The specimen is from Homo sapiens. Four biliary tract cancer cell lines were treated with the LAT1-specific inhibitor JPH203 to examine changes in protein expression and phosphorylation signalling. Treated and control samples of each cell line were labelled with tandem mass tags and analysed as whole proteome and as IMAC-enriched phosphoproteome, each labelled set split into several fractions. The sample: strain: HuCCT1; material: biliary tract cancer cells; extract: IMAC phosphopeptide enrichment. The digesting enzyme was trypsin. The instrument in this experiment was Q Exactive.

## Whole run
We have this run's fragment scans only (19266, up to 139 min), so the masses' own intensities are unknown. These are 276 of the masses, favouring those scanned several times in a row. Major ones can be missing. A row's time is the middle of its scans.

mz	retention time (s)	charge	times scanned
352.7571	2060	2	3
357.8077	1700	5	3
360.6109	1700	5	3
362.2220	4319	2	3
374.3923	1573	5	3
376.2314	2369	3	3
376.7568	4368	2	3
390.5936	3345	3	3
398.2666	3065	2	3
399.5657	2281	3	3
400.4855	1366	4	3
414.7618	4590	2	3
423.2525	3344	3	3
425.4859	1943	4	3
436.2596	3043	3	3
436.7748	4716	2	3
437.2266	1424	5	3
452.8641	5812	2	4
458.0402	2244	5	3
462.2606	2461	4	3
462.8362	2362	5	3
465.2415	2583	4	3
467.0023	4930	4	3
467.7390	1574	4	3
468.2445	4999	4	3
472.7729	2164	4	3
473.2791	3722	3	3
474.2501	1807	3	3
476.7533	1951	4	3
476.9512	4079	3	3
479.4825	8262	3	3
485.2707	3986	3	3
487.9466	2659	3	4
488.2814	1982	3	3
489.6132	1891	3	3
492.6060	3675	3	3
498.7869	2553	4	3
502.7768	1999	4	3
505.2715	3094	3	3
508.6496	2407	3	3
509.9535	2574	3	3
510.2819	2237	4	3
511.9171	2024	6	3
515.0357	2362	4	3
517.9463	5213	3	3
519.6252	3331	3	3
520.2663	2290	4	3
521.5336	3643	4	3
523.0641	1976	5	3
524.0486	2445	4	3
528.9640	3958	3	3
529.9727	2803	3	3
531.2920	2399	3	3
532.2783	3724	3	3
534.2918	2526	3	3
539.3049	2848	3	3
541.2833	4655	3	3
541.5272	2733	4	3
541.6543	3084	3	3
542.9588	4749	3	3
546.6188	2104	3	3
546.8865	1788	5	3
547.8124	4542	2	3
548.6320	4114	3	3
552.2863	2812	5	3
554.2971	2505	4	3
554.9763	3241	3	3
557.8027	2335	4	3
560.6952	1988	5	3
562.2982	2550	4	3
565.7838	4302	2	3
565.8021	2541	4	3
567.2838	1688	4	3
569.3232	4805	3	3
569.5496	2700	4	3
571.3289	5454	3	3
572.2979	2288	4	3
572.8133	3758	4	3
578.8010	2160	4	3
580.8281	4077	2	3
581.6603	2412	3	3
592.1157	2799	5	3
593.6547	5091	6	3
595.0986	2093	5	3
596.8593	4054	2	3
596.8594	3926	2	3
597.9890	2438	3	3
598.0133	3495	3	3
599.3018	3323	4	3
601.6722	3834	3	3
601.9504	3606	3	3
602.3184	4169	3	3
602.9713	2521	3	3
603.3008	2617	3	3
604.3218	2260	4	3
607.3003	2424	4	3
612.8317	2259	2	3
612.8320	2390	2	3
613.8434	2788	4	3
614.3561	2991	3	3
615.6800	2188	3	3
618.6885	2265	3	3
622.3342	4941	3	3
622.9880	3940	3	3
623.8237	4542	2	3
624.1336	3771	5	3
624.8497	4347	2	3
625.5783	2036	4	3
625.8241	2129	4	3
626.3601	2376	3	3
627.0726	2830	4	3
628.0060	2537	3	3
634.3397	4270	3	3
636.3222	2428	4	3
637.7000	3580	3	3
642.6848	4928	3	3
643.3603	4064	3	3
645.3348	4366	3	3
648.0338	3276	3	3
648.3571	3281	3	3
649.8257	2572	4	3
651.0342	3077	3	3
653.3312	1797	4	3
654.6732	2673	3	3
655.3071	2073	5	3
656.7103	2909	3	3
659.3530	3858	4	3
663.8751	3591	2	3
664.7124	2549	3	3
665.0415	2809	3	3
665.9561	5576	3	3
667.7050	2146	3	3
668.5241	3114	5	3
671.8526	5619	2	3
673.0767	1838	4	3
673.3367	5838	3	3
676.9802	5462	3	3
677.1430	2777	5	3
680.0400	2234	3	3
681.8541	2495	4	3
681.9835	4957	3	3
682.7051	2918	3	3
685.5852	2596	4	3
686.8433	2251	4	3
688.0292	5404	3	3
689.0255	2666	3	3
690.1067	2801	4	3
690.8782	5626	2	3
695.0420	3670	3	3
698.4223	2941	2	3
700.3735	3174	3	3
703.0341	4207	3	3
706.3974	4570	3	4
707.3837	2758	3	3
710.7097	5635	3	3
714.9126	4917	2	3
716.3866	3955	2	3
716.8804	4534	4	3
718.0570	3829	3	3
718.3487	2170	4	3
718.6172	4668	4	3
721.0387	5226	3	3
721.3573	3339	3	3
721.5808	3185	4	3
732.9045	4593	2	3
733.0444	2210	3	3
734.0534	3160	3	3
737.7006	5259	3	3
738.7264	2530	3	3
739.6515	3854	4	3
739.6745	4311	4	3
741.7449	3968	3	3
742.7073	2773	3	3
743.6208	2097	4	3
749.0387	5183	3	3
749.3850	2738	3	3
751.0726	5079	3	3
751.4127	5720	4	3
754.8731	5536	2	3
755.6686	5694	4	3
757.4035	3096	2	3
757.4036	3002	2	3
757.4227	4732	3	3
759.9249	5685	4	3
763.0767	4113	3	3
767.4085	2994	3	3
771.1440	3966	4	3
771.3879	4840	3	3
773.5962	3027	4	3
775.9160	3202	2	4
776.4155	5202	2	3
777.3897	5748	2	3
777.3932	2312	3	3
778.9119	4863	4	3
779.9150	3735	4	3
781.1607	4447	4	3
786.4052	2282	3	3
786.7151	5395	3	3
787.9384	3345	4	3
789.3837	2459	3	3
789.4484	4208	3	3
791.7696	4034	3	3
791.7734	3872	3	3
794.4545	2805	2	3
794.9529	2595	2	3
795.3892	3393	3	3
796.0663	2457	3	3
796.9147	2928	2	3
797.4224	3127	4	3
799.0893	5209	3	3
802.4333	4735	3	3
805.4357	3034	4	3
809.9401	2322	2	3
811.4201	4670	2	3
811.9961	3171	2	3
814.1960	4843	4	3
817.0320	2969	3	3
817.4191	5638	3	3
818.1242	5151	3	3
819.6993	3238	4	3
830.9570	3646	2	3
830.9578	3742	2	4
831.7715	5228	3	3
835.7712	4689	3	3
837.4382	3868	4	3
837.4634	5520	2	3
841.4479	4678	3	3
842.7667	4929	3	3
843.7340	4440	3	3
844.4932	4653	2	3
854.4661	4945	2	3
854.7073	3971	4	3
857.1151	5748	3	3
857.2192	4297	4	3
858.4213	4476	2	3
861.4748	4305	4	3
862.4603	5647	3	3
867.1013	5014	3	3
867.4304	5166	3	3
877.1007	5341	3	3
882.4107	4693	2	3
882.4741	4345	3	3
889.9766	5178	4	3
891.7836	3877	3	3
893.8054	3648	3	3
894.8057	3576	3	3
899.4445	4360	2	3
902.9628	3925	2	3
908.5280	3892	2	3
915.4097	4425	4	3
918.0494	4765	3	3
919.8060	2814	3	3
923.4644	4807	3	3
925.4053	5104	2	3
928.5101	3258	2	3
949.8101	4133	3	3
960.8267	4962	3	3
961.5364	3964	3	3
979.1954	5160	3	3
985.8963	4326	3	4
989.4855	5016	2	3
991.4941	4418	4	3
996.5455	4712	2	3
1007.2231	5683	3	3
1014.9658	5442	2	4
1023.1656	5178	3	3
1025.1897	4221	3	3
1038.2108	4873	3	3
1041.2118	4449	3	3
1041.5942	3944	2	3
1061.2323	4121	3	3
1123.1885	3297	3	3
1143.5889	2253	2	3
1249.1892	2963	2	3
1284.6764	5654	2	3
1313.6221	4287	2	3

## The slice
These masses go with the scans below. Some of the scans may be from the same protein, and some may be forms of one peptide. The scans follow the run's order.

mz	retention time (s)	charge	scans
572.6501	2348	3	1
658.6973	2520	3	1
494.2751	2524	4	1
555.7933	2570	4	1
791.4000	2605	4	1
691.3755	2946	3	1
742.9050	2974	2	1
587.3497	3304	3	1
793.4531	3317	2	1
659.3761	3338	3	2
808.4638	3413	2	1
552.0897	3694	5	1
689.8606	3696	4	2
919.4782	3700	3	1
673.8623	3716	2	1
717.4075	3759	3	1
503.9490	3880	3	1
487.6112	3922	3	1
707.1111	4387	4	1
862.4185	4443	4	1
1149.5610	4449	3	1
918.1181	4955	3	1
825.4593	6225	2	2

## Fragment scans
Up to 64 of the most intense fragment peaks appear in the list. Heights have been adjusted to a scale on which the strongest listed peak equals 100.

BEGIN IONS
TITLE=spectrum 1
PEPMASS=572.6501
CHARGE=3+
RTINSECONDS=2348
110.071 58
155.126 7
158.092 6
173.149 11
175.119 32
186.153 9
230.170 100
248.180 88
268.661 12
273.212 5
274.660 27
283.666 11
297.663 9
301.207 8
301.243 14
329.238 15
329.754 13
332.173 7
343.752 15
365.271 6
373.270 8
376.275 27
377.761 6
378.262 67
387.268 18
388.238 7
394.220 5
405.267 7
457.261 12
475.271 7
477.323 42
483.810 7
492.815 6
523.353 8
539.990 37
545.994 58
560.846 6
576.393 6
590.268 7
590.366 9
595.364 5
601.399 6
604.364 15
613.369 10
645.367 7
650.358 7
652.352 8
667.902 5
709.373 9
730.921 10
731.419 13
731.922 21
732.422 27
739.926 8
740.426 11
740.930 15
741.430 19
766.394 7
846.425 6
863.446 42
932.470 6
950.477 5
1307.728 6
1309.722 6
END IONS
Annotation: y1 (175.12), y6 (652.35), y7 (709.37), y8 (766.39), y9 (863.45), b1 (329.24), b2^2+ (343.75), y1-NH3 (158.09), y3-NH3 (394.22), y9-NH3 (846.43), y10-H3PO4 (932.47), y11-H3PO4^2+ (645.37), b3-H3PO4^2+ (378.26), b6-H3PO4^2+ (483.81), b8-H3PO4^2+ (560.85), b9-H3PO4^2+ (604.36), a1 (301.24), precursor-H3PO4^3+ (539.99), imm H (110.07), intact tag (230.17)
Peptide call: (tmt)-VK(tmt)S(ph)PGGPGSHVR [99%]

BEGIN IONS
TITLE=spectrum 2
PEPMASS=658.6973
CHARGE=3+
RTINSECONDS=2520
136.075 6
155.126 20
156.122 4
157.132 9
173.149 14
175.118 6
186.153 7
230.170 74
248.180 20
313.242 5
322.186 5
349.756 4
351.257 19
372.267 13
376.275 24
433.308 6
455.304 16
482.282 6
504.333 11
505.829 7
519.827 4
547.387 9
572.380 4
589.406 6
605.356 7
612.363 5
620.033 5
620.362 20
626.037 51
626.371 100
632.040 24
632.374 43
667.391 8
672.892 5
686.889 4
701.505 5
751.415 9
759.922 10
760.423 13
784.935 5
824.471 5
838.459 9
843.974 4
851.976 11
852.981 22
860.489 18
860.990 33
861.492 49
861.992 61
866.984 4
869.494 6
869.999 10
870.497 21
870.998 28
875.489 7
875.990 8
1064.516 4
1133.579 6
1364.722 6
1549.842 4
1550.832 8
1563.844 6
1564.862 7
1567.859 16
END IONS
Annotation: y1 (376.28), y2 (504.33), y3 (667.39), y5 (838.46), b2^2+ (372.27), y8-H3PO4 (1133.58), b4-H3PO4^2+ (455.30), b5-H3PO4^2+ (519.83), b7-H3PO4^2+ (605.36), b8-H3PO4^2+ (686.89), precursor-H3PO4^3+ (626.04), imm Y (136.08), intact tag (230.17), precursor-H3PO4^3+ 13C (626.37)
Peptide call: (tmt)-K(tmt)RPS(ph)EGNYQK(tmt) [99%]

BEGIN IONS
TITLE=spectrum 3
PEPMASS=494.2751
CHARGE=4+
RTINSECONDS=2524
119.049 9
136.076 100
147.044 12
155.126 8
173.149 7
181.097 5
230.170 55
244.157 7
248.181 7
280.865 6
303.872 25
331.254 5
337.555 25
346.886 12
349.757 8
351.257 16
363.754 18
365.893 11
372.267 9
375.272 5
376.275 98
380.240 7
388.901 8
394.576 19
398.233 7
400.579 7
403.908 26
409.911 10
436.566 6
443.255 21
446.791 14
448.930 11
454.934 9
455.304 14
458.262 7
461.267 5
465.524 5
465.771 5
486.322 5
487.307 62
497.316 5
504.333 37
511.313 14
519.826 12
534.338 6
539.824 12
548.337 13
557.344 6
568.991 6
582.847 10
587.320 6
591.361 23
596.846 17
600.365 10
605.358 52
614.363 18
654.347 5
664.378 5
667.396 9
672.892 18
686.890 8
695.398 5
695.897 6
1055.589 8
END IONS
Same neutral mass as scan 2, in a different charge state and at about the same time. The peaks in common include scan 2's b2^2+, y1, y2 and y3.
Annotation: y1 (376.28), y2 (504.33), y3 (667.40), b2^2+ (372.27), b3^3+ (280.87), b7^2+ (654.35), b7^3+ (436.57), y2-H2O (486.32), y2-NH3 (487.31), y2-NH3^2+ (244.16), b2-NH3^2+ (363.75), b4-H3PO4^2+ (455.30), b5-H3PO4^2+ (519.83), b6-H3PO4^2+ (548.34), b7-H3PO4^2+ (605.36), b8-H3PO4^2+ (686.89), imm Y (136.08), intact tag (230.17)
Peptide call: (tmt)-K(tmt)RPS(ph)EGNYQK(tmt) [98%]

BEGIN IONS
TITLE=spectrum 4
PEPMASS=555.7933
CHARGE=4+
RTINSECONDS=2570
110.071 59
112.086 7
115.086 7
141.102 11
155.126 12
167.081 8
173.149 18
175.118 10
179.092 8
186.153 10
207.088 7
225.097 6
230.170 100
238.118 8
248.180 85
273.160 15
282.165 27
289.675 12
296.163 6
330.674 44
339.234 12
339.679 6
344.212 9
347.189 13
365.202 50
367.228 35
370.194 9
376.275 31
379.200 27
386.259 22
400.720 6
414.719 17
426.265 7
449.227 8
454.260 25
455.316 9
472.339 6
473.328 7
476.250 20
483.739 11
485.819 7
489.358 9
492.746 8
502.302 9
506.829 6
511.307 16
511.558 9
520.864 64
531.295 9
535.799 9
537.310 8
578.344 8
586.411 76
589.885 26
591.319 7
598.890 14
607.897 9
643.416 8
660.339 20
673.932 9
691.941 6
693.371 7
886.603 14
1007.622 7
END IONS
Annotation: y1 (376.28), y2 (489.36), y3 (586.41), y4^2+ (472.34), y5^2+ (520.86), b1 (367.23), b2 (454.26), b3 (591.32), b3^2+ (296.16), y7-H3PO4^2+ (598.89), b4-H3PO4 (660.34), b4-H3PO4^2+ (330.67), b5-H3PO4^2+ (379.20), b6-H3PO4^2+ (414.72), a1 (339.23), a2 (426.27), precursor-H3PO4^4+ (531.30), int. SH-H2O (207.09), int. SH (225.10), int. PK(tmt) (455.32), imm H (110.07), intact tag (230.17)
Peptide call: (tmt)-HSHS(ph)PASS(ph)PK(tmt)PLK(tmt) [90%] or (tmt)-HSHS(ph)PAS(ph)SPK(tmt)PLK(tmt) [10%]

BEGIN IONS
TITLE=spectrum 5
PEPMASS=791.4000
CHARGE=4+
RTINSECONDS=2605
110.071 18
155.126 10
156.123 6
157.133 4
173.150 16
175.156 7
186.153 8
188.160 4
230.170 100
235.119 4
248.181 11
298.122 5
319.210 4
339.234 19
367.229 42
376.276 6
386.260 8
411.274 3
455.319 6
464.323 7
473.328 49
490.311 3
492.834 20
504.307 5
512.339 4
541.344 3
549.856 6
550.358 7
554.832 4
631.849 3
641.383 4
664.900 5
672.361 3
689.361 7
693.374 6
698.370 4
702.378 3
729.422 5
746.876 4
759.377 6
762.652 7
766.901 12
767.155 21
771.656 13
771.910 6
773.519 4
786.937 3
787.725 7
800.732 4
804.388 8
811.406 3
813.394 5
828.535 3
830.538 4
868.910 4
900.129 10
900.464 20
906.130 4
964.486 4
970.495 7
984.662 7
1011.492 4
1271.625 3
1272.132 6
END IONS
Annotation: y1 (376.28), y2 (473.33), y4^2+ (464.32), y5 (984.66), y5^2+ (492.83), y6^2+ (549.86), y8^2+ (664.90), y9^2+ (729.42), y10^2+ (786.94), b1 (367.23), b3^2+ (411.27), b5^2+ (504.31), y2-H2O (455.32), y6-NH3^2+ (541.34), b8-H3PO4^2+ (631.85), b9-H3PO4^2+ (689.36), b10-H3PO4^2+ (746.88), b11-H3PO4^2+ (804.39), b12-H3PO4^2+ (868.91), a1 (339.23), precursor-H3PO4^4+ (766.90), int. PK(tmt)G (512.34), int. PK(tmt)GE (641.38), imm H (110.07), intact tag (230.17), y6^2+ 13C (550.36), precursor-H3PO4^4+ 13C (767.16)
Peptide call: (tmt)-HPK(tmt)GEEGS(ph)DDDETENGPK(tmt)PK(tmt) [99%]

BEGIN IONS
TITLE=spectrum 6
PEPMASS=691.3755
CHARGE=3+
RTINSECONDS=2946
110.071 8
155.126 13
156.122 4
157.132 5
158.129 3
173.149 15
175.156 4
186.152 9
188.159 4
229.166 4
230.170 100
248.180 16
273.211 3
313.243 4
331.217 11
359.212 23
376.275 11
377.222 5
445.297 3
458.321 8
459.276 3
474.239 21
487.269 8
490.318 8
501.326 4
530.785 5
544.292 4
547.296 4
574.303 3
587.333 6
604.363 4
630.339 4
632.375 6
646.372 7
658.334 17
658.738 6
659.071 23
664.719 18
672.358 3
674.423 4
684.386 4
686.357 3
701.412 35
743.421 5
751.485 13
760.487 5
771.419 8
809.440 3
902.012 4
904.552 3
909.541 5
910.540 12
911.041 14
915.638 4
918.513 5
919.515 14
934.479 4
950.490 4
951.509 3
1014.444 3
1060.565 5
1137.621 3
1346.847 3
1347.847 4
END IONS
Annotation: y1 (376.28), y2 (490.32), y3 (604.36), y4 (701.41), b1 (359.21), b2 (487.27), b3 (544.29), b4 (658.33), b5 (771.42), b6 (1014.44), b7^2+ (686.36), y3-NH3 (587.33), y4-NH3 (684.39), a1 (331.22), a2 (459.28), a4 (630.34), a5 (743.42), intact tag (230.17)
Peptide call: (tmt)-EQGNIY(ph)K(tmt)PNNK(tmt) [99%]

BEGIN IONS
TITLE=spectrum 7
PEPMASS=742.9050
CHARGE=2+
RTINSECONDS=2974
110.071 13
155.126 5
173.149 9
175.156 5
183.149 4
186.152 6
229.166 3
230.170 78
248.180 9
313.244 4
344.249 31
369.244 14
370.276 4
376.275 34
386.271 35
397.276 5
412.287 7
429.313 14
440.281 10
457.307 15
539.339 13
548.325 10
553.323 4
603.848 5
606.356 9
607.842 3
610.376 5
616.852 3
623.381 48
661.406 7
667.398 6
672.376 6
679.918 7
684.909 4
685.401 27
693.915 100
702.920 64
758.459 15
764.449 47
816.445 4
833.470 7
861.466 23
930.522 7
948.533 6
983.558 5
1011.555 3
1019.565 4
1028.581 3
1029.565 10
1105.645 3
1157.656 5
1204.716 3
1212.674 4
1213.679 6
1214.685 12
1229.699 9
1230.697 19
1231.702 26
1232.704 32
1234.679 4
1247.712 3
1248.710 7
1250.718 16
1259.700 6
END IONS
Annotation: y1 (376.28), y2 (539.34), y3 (610.38), y4 (667.40), y5 (764.45), b1 (386.27), b2 (457.31), y6-H3PO4 (833.47), y7-H3PO4 (930.52), b2-NH3 (440.28), b4-H3PO4 (623.38), b8-H3PO4 (1011.56), a2 (429.31), precursor-H3PO4^2+ (693.92), intact tag (230.17)
Peptide call: (tmt)-RAPS(ph)PGAYK(tmt) [99%]

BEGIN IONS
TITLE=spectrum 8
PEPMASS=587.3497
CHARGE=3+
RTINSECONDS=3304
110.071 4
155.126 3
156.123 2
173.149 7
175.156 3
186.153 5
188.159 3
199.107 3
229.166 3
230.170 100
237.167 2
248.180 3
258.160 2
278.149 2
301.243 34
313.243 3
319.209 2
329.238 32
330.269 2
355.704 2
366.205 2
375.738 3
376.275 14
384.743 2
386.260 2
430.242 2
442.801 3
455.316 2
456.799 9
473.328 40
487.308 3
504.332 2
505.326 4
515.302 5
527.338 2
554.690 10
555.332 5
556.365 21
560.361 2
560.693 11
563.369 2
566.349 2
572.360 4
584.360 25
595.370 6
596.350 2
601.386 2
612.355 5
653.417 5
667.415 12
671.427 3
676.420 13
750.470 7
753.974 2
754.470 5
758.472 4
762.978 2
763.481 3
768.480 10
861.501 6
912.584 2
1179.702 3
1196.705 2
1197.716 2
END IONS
Annotation: y1 (376.28), y2 (473.33), y2^2+ (237.17), b1 (329.24), b3 (555.33), b4 (912.58), b4^2+ (456.80), b5^2+ (505.33), y2-H2O (455.32), y3-H3PO4 (556.37), y4-H3PO4 (653.42), y5-H3PO4 (750.47), y5-H3PO4^2+ (375.74), y8-H3PO4^2+ (667.42), b7-H3PO4^2+ (595.37), a1 (301.24), a3 (527.34), precursor-H3PO4^3+ (554.69), int. EK(tmt) (487.31), int. PEK(tmt)-H2O (566.35), int. PEK(tmt) (584.36), intact tag (230.17)
Peptide call: (tmt)-VPEK(tmt)PPT(ph)PK(tmt) [99%]

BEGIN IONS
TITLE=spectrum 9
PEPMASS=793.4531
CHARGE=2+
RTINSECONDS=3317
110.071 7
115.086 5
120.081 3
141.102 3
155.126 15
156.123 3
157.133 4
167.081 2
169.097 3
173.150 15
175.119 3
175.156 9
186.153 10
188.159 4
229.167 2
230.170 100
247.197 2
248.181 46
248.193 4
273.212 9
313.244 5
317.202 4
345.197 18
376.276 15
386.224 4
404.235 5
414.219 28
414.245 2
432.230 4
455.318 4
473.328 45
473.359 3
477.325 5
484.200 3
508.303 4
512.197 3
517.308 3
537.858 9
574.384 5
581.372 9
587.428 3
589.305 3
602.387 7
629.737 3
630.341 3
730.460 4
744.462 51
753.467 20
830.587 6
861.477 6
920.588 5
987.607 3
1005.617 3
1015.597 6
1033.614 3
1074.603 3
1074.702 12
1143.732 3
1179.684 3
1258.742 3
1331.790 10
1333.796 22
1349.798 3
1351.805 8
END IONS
Annotation: y1 (376.28), y2 (473.33), y3 (830.59), y5 (1074.70), y5^2+ (537.86), b1 (345.20), b2 (512.20), y2-H2O (455.32), y6-H3PO4 (1143.73), b2-H3PO4 (414.22), b5-H3PO4 (1015.60), b5-H3PO4^2+ (508.30), a1 (317.20), a2 (484.20), precursor-H3PO4^2+ (744.46), int. PFK(tmt) (602.39), imm F (120.08), intact tag (230.17)
Peptide call: (tmt)-DS(ph)PFK(tmt)PK(tmt) [99%]

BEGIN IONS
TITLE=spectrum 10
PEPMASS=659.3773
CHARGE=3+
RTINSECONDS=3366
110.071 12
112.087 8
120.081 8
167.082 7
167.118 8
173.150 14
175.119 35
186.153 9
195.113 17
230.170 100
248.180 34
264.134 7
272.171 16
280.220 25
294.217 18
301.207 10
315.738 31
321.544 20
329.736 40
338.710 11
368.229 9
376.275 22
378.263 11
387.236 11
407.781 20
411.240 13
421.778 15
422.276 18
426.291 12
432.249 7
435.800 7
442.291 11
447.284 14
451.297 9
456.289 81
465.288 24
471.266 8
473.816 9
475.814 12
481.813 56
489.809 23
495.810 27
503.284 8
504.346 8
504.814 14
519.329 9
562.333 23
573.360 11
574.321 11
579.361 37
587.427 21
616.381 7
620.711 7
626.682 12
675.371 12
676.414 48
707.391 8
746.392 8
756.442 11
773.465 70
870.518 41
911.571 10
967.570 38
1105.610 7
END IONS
Annotation: y1 (175.12), y5 (579.36), y6 (676.41), y6^2+ (338.71), y7 (773.47), y7^2+ (387.24), y8 (870.52), y9 (967.57), b1 (587.43), b1^2+ (294.22), b2^2+ (329.74), b3^2+ (378.26), b4^2+ (421.78), y3-NH3 (368.23), y5-NH3 (562.33), y7-NH3 (756.44), b5-H3PO4 (911.57), b5-H3PO4^2+ (456.29), b6-H3PO4^2+ (504.81), int. PP-CO (167.12), int. PP (195.11), imm R-NH3 (112.09), intact tag (230.17)
Peptide call: (tmt)-K(tmt)APSS(ph)PPPPPPPLR [98%]

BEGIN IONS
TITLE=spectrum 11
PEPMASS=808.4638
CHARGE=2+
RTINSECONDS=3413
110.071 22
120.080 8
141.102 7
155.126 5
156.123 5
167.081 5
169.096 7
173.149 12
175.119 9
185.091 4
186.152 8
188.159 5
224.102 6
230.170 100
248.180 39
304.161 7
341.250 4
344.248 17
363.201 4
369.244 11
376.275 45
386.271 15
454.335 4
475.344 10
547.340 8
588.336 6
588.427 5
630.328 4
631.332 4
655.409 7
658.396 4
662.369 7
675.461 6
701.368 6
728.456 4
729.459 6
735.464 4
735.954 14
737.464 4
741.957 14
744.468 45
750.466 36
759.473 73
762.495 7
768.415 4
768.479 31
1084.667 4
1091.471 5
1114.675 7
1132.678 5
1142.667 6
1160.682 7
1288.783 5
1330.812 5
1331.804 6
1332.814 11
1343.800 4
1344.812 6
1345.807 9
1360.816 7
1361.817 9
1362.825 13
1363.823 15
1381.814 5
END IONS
Annotation: y1 (376.28), y2 (475.34), y3 (588.43), y4 (675.46), y5 (762.50), b1 (386.27), y9-H3PO4 (1132.68), b4-H3PO4 (655.41), b9-H3PO4 (1142.67), precursor-H3PO4^2+ (759.47), intact tag (230.17)
Peptide call: (tmt)-RISS(ph)TSSLVK(tmt) [50%] or (tmt)-RIS(ph)STSSLVK(tmt) [25%] or (tmt)-RISST(ph)SSLVK(tmt) [20%]

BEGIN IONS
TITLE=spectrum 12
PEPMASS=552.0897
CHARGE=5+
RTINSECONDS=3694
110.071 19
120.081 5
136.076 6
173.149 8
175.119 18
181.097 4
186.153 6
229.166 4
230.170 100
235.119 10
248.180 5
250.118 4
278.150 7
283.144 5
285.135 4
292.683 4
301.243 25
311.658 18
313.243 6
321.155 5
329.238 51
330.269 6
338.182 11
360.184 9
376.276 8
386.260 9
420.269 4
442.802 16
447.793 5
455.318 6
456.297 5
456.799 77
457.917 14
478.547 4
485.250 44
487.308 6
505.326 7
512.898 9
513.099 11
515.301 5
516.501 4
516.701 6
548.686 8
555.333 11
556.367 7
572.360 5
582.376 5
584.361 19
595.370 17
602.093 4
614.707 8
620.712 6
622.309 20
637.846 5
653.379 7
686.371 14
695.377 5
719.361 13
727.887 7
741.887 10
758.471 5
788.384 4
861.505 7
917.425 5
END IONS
Relative to scan 8, this peptide measures about 996.38 Da heavier. Recurring here: scan 8's b1, b3, b4^2+ and b5^2+.
Annotation: y1 (175.12), y2 (338.18), y3 (485.25), y4 (622.31), y4^2+ (311.66), y5 (719.36), y5^2+ (360.18), b1 (329.24), b3 (555.33), b4^2+ (456.80), b5^2+ (505.33), y2-NH3 (321.16), y6-H3PO4 (788.38), y7-H3PO4 (917.43), y8-H3PO4^2+ (637.85), y9-H3PO4^2+ (686.37), b4-H2O^2+ (447.79), b7-H3PO4^2+ (595.37), a1 (301.24), precursor-NH3^5+ (548.69), int. PH (235.12), int. HF (285.14), int. K(tmt)P (455.32), int. EK(tmt) (487.31), int. PEK(tmt) (584.36), imm H (110.07), imm F (120.08), imm Y (136.08), intact tag (230.17)
Peptide call: (tmt)-VPEK(tmt)PPT(ph)PK(tmt)ES(ph)PHFYR [99%]

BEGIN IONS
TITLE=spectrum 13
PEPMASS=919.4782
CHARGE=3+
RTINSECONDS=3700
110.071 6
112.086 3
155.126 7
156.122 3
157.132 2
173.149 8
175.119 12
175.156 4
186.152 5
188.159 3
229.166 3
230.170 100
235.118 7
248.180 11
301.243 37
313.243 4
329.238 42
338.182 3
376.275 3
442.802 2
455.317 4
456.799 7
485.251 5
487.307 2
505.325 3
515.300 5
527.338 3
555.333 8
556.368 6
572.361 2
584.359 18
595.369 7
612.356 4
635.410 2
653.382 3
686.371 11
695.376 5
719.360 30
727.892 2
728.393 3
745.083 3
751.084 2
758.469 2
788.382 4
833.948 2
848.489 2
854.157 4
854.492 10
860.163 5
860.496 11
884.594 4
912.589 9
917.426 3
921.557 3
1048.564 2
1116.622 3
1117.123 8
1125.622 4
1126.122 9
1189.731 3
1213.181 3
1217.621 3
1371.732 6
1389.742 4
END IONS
Same neutral mass as scan 12, at another charge and at about the same time. The peaks in common include that scan's b1, b3, b4^2+, b5^2+, y1, y2, y3 and y5.
Annotation: y1 (175.12), y2 (338.18), y3 (485.25), y5 (719.36), b1 (329.24), b3 (555.33), b4 (912.59), b4^2+ (456.80), b5^2+ (505.33), y6-H3PO4 (788.38), y7-H3PO4 (917.43), y9-H3PO4 (1371.73), y9-H3PO4^2+ (686.37), b7-H3PO4 (1189.73), b7-H3PO4^2+ (595.37), a1 (301.24), a3 (527.34), a4 (884.59), int. PEK(tmt) (584.36), imm H (110.07), imm R-NH3 (112.09), intact tag (230.17)
Peptide call: (tmt)-VPEK(tmt)PPT(ph)PK(tmt)ES(ph)PHFYR [99%]

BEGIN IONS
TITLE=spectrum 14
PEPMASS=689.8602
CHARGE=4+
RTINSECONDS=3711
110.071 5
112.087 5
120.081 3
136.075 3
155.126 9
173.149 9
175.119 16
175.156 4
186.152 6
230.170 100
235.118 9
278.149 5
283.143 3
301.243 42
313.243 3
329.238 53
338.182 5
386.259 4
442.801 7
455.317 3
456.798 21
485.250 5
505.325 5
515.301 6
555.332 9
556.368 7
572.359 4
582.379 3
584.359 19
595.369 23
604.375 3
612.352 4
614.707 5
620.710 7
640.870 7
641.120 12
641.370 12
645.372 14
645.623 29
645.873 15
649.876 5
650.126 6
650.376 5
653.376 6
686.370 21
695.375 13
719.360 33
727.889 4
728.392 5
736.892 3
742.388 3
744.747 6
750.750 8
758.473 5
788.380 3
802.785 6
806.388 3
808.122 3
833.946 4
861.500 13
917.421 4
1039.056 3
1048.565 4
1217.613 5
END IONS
The same neutral mass as scan 12, in a different charge state and at about the same time. Shared peaks include that scan's b1, b3, b4^2+, b5^2+, y1, y2, y3 and y5.
Annotation: y1 (175.12), y2 (338.18), y3 (485.25), y5 (719.36), b1 (329.24), b3 (555.33), b4^2+ (456.80), b5^2+ (505.33), y6-H3PO4 (788.38), y7-H3PO4 (917.42), y9-H3PO4^2+ (686.37), b7-H3PO4^2+ (595.37), a1 (301.24), int. PEK(tmt) (584.36), imm H (110.07), imm R-NH3 (112.09), imm F (120.08), imm Y (136.08), intact tag (230.17)
Peptide call: (tmt)-VPEK(tmt)PPT(ph)PK(tmt)ES(ph)PHFYR [99%]

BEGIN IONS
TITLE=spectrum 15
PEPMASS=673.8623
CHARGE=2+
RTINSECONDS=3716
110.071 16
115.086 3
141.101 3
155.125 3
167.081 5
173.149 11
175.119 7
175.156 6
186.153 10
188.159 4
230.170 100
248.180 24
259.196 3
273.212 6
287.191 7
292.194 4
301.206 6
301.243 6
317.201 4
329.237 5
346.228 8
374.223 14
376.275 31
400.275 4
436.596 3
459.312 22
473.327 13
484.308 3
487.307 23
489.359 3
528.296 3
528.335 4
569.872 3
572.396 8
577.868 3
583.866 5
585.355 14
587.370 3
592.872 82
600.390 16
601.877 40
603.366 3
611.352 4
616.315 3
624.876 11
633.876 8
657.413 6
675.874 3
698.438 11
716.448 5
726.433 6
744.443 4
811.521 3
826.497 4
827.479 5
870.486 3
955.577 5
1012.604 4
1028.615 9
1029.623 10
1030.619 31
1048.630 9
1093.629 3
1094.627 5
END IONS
Annotation: y1 (376.28), b1 (287.19), b2 (374.22), b3 (487.31), b4 (600.39), b5 (657.41), b6-H3PO4 (726.43), a1 (259.20), a2 (346.23), a3 (459.31), a4 (572.40), precursor-H3PO4^2+ (624.88), intact tag (230.17)
Peptide call: (tmt)-GSLLGS(ph)M(ox)K(tmt) [99%]

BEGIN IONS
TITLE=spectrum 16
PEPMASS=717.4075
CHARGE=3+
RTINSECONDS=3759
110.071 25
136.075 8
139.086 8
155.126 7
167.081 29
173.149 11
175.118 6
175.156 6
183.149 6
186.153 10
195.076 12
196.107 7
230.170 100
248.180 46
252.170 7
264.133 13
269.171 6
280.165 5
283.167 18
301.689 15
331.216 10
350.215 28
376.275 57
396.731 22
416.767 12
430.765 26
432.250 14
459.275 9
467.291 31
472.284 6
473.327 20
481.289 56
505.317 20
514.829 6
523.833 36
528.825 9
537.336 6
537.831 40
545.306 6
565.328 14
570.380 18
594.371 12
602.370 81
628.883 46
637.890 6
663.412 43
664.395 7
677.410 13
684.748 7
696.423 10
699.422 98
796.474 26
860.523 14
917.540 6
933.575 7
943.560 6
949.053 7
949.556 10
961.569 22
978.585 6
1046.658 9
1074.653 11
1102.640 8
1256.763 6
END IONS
Annotation: y1 (376.28), y2 (505.32), y3 (602.37), y3^2+ (301.69), y4 (699.42), y4^2+ (350.22), y5 (796.47), b4 (860.52), b4^2+ (430.77), b5 (961.57), b5^2+ (481.29), b6 (1074.65), b6^2+ (537.83), b7^2+ (594.37), y7-H3PO4 (978.59), b5-H2O (943.56), b5-H2O^2+ (472.28), b6-H2O^2+ (528.83), b8-H3PO4 (1256.76), b8-H3PO4^2+ (628.88), b9-H3PO4^2+ (677.41), a5 (933.58), a6 (1046.66), precursor-H3PO4^3+ (684.75), intact tag (230.17)
Peptide call: (tmt)-GK(tmt)SETILS(ph)PPPEK(tmt) [99%]

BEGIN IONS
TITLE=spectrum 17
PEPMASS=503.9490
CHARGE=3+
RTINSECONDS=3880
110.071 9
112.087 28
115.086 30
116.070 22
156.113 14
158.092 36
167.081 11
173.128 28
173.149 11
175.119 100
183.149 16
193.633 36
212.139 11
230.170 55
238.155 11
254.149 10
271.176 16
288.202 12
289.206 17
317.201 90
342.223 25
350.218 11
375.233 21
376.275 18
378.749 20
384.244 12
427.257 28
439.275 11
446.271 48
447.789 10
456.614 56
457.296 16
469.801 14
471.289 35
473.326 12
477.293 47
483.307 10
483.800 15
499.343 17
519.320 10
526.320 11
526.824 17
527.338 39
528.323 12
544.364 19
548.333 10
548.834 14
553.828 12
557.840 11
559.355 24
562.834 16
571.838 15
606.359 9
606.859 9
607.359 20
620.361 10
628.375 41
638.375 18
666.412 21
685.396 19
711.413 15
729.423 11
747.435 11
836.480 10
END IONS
Annotation: y1 (175.12), y2 (288.20), y3 (375.23), y4 (446.27), y5 (559.36), b1 (317.20), b3 (527.34), b4^2+ (342.22), y1-NH3 (158.09), y2-NH3 (271.18), y6-H3PO4 (628.38), y7-H3PO4 (729.42), y10-H3PO4^2+ (548.33), b4-NH3 (666.41), b6-H3PO4^2+ (427.26), b7-H3PO4^2+ (483.80), b8-H3PO4^2+ (519.32), b9-H3PO4^2+ (562.83), a1 (289.21), a3 (499.34), precursor-H3PO4^3+ (471.29), imm R-NH3 (112.09), intact tag (230.17)
Peptide call: (tmt)-SPLRTS(ph)LASLR [90%] or (tmt)-SPLRT(ph)SLASLR [10%]

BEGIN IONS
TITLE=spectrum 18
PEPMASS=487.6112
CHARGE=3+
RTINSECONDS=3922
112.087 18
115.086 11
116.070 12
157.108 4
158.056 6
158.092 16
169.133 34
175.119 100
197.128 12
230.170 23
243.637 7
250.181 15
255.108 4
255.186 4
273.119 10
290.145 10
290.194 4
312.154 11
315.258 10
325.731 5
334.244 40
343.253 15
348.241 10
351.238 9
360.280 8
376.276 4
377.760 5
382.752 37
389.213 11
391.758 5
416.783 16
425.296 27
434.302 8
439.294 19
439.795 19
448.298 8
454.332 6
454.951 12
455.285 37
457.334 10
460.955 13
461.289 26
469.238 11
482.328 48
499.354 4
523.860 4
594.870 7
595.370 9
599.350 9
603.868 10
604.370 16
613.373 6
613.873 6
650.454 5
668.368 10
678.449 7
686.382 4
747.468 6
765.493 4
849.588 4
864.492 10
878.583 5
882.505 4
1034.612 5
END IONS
Annotation: y1 (175.12), y2 (290.15), y3 (389.21), y4^2+ (243.64), y5 (599.35), b1 (343.25), b2 (499.35), b2^2+ (250.18), b4^2+ (348.24), y1-H2O (157.11), y1-NH3 (158.09), y2-NH3 (273.12), y4-NH3 (469.24), y6-H3PO4 (668.37), y8-H3PO4 (864.49), b2-NH3 (482.33), b3-NH3^2+ (290.19), b4-NH3 (678.45), b5-H3PO4^2+ (382.75), b6-H3PO4^2+ (439.29), b9-H3PO4^2+ (594.87), a1 (315.26), precursor-H3PO4^3+ (454.95), int. PV-CO (169.13), int. PV (197.13), int. PVD (312.15), imm R-NH3 (112.09), intact tag (230.17), b6-H3PO4^2+ 13C (439.80), b9-H3PO4^2+ 13C (595.37)
Peptide call: (tmt)-IRPVS(ph)LPVDR [99%]

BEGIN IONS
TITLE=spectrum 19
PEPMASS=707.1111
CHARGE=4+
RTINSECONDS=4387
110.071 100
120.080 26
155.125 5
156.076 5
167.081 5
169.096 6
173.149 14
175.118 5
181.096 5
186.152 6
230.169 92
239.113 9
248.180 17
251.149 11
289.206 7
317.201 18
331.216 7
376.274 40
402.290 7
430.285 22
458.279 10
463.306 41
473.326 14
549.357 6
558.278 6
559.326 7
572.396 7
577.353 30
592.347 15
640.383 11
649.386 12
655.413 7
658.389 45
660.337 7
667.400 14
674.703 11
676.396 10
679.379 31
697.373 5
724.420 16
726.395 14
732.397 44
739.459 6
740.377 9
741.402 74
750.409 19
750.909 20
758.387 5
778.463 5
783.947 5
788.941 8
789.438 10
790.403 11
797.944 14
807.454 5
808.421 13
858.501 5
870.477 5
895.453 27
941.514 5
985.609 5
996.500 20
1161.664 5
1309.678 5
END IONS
Annotation: y1 (376.27), y2 (463.31), y3 (592.35), y4 (679.38), y5 (808.42), y6 (895.45), y7 (996.50), b1 (317.20), b2 (430.29), b3 (577.35), b4 (724.42), y8-H2O^2+ (558.28), b9-H3PO4^2+ (741.40), b10-H3PO4^2+ (797.94), a1 (289.21), a2 (402.29), a3 (549.36), int. HT (239.11), int. IH (251.15), imm H (110.07), imm F (120.08), intact tag (230.17)
Peptide call: (tmt)-SLFFS(ph)SK(tmt)EDIHTSESESK(tmt) [55%] or (tmt)-SLFFSS(ph)K(tmt)EDIHTSESESK(tmt) [40%]

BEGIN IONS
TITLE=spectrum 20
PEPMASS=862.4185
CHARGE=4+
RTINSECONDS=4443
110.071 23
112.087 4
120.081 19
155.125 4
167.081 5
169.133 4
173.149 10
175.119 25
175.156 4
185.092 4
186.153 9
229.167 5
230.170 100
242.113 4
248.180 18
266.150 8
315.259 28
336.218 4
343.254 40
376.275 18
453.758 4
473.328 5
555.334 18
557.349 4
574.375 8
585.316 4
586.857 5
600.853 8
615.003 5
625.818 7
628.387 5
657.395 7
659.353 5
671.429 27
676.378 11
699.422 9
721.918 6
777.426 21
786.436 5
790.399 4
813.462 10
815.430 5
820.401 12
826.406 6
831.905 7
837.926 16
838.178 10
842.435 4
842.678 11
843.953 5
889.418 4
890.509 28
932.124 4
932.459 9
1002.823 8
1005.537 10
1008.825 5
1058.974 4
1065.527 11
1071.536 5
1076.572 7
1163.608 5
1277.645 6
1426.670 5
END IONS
Annotation: y1 (175.12), y6 (676.38), y7 (777.43), y8 (890.51), y9 (1005.54), y10 (1076.57), y11 (1163.61), y12 (1277.65), b1 (343.25), b3 (555.33), b7^2+ (600.85), b8^2+ (657.40), b9^2+ (721.92), b10^2+ (786.44), b11^2+ (843.95), b12^3+ (615.00), y6-NH3 (659.35), y15-H3PO4^2+ (831.91), y16-H3PO4^2+ (889.42), a1 (315.26), precursor-H3PO4^4+ (837.93), int. PS-H2O (167.08), int. PS (185.09), int. GPS (242.11), imm R-NH3 (112.09), imm F (120.08), intact tag (230.17), precursor-H3PO4^4+ 13C (838.18)
Peptide call: (tmt)-LPDSSNK(tmt)IEEDRC(cam)S(ph)NSADITGPSFIR [98%]

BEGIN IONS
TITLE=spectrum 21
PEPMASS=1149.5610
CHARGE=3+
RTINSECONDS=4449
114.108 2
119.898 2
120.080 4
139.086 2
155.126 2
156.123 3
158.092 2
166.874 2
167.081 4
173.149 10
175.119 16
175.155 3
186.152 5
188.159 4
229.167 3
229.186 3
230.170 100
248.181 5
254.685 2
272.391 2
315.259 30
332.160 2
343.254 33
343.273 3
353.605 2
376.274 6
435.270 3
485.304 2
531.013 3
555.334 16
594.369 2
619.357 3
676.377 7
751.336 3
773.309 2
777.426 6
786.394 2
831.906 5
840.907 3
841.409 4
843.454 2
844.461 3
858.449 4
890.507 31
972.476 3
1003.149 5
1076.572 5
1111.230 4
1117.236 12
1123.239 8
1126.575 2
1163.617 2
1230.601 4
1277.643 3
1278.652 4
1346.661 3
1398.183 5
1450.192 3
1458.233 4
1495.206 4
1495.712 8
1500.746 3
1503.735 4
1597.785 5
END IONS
The same neutral mass as scan 20, in a different charge state and at about the same time. The peaks in common include scan 20's b3, y1, y6, y7, y8, y10, y11 and y12.
Annotation: y1 (175.12), y3 (435.27), y5 (619.36), y6 (676.38), y7 (777.43), y8 (890.51), y10 (1076.57), y11 (1163.62), y12 (1277.64), b1 (343.25), b3 (555.33), y1-NH3 (158.09), y13-H3PO4 (1346.66), y15-H3PO4^2+ (831.91), y25-H3PO4^2+ (1503.74), a1 (315.26), int. PSF (332.16), int. PDSSNK(tmt) (858.45), imm F (120.08), intact tag (230.17), y12 13C (1278.65)
Peptide call: (tmt)-LPDSSNK(tmt)IEEDRC(cam)S(ph)NSADITGPSFIR [85%] or (tmt)-LPDS(ph)SNK(tmt)IEEDRC(cam)SNSADITGPSFIR [5%] or (tmt)-LPDSS(ph)NK(tmt)IEEDRC(cam)SNSADITGPSFIR [5%]

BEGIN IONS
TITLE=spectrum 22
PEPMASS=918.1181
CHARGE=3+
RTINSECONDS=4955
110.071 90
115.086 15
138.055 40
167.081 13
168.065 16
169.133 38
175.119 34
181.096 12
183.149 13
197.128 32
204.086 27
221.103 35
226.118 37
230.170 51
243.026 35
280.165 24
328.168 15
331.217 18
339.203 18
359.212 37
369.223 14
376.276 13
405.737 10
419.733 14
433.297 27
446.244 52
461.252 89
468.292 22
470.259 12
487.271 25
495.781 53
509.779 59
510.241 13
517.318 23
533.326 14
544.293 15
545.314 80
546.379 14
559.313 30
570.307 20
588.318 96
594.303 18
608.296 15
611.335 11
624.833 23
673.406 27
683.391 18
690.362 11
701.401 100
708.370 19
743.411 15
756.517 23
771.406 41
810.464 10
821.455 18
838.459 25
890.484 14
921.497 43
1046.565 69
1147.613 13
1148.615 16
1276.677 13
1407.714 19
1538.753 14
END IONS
Annotation: y1 (175.12), y6 (708.37), y7 (821.46), y9 (1046.57), y10 (1147.61), b1 (359.21), b2 (487.27), b3 (588.32), b4 (701.40), b5 (838.46), b5^2+ (419.73), b6^2+ (510.24), b8^2+ (608.30), y6-H2O (690.36), b3-H2O (570.31), b4-H2O (683.39), b6-H3PO4 (921.50), b6-H3PO4^2+ (461.25), b7-H3PO4^2+ (509.78), b8-H3PO4^2+ (559.31), b9-H3PO4^2+ (624.83), a1 (331.22), a4 (673.41), a5 (810.46), int. PV-CO (169.13), int. PV (197.13), int. PQ (226.12), int. PVM (328.17), int. PQL (339.20), imm H (110.07), intact tag (230.17), y10 13C (1148.62)
Peptide call: (tmt)-EQTLHT(ph)PVMMQTPQLTSTIMR [99%]

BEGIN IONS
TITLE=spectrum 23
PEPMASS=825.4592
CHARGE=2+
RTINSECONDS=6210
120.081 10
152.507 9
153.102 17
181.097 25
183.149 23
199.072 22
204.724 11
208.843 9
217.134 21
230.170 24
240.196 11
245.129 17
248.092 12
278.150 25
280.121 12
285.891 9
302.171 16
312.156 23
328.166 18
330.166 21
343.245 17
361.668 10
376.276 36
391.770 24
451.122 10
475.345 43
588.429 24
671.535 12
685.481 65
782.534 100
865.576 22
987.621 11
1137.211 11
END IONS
Annotation: y1 (376.28), y2 (475.35), y3 (588.43), y4 (685.48), y5 (782.53), b3 (330.17), y6-H3PO4 (865.58), b2-H2O (199.07), b3-H2O (312.16), a3 (302.17), int. PF-CO (217.13), int. PF (245.13), imm F (120.08), intact tag (230.17)
Peptide call: (ac)-SSILPFT(ph)PPIVK(tmt) [99%]

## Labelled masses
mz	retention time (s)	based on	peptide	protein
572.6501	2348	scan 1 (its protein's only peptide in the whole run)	(tmt)-VK(tmt)S(ph)PGGPGSHVR	TRIM3 (rests on one peptide)
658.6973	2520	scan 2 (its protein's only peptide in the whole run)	(tmt)-K(tmt)RPS(ph)EGNYQK(tmt)	FBXW11 (rests on one peptide)
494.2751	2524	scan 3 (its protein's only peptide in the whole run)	(tmt)-K(tmt)RPS(ph)EGNYQK(tmt)	FBXW11 (rests on one peptide)
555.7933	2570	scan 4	(tmt)-HSHS(ph)PASS(ph)PK(tmt)PLK(tmt) (site uncertain)	JPH1
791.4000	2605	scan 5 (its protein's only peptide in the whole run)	(tmt)-HPK(tmt)GEEGS(ph)DDDETENGPK(tmt)PK(tmt)	CTR9 (rests on one peptide)
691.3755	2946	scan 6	(tmt)-EQGNIY(ph)K(tmt)PNNK(tmt)	CAV1
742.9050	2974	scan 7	(tmt)-RAPS(ph)PGAYK(tmt)	ATN1
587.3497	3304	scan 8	(tmt)-VPEK(tmt)PPT(ph)PK(tmt)	JPH1
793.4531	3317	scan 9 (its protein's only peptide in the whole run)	(tmt)-DS(ph)PFK(tmt)PK(tmt)	RBBP5 (rests on one peptide)
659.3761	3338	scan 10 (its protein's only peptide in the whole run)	(tmt)-K(tmt)APSS(ph)PPPPPPPLR	SHROOM2 (rests on one peptide)
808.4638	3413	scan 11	(tmt)-RISS(ph)TSSLVK(tmt) (site uncertain)	BDP1
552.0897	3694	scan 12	(tmt)-VPEK(tmt)PPT(ph)PK(tmt)ES(ph)PHFYR	JPH1
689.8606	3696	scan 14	(tmt)-VPEK(tmt)PPT(ph)PK(tmt)ES(ph)PHFYR	JPH1
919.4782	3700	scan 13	(tmt)-VPEK(tmt)PPT(ph)PK(tmt)ES(ph)PHFYR	JPH1
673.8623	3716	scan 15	(tmt)-GSLLGS(ph)M(ox)K(tmt)	JPH1
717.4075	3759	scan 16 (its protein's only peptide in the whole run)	(tmt)-GK(tmt)SETILS(ph)PPPEK(tmt)	MACROH2A2 (rests on one peptide)
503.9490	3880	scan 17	(tmt)-SPLRTS(ph)LASLR (site uncertain)	JPH1
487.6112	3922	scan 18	(tmt)-IRPVS(ph)LPVDR	ARHGAP29
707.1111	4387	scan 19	(tmt)-SLFFS(ph)SK(tmt)EDIHTSESESK(tmt) (site uncertain)	ARHGAP29
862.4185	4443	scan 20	(tmt)-LPDSSNK(tmt)IEEDRC(cam)S(ph)NSADITGPSFIR	ARHGAP29
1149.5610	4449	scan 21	(tmt)-LPDSSNK(tmt)IEEDRC(cam)S(ph)NSADITGPSFIR (site uncertain)	ARHGAP29
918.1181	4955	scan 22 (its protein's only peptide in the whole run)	(tmt)-EQTLHT(ph)PVMMQTPQLTSTIMR	STAG2 (rests on one peptide)
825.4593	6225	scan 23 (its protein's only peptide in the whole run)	(ac)-SSILPFT(ph)PPIVK(tmt)	SMAD3 (rests on one peptide)

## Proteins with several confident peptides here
- Scans 4, 8, 12, 13, 14, 15 and 17: 5 peptides of Junctophilin-1 (JPH1, Q9HDC5). These scans cover residues 157-167, 215-222, 442-457 and 472-484 of its 661 residues.
- Scans 18, 19, 20 and 21: 3 peptides of Rho GTPase-activating protein 29 (ARHGAP29, Q52LW3). These scans cover residues 506-531, 925-942 and 1015-1024 of its 1261 residues.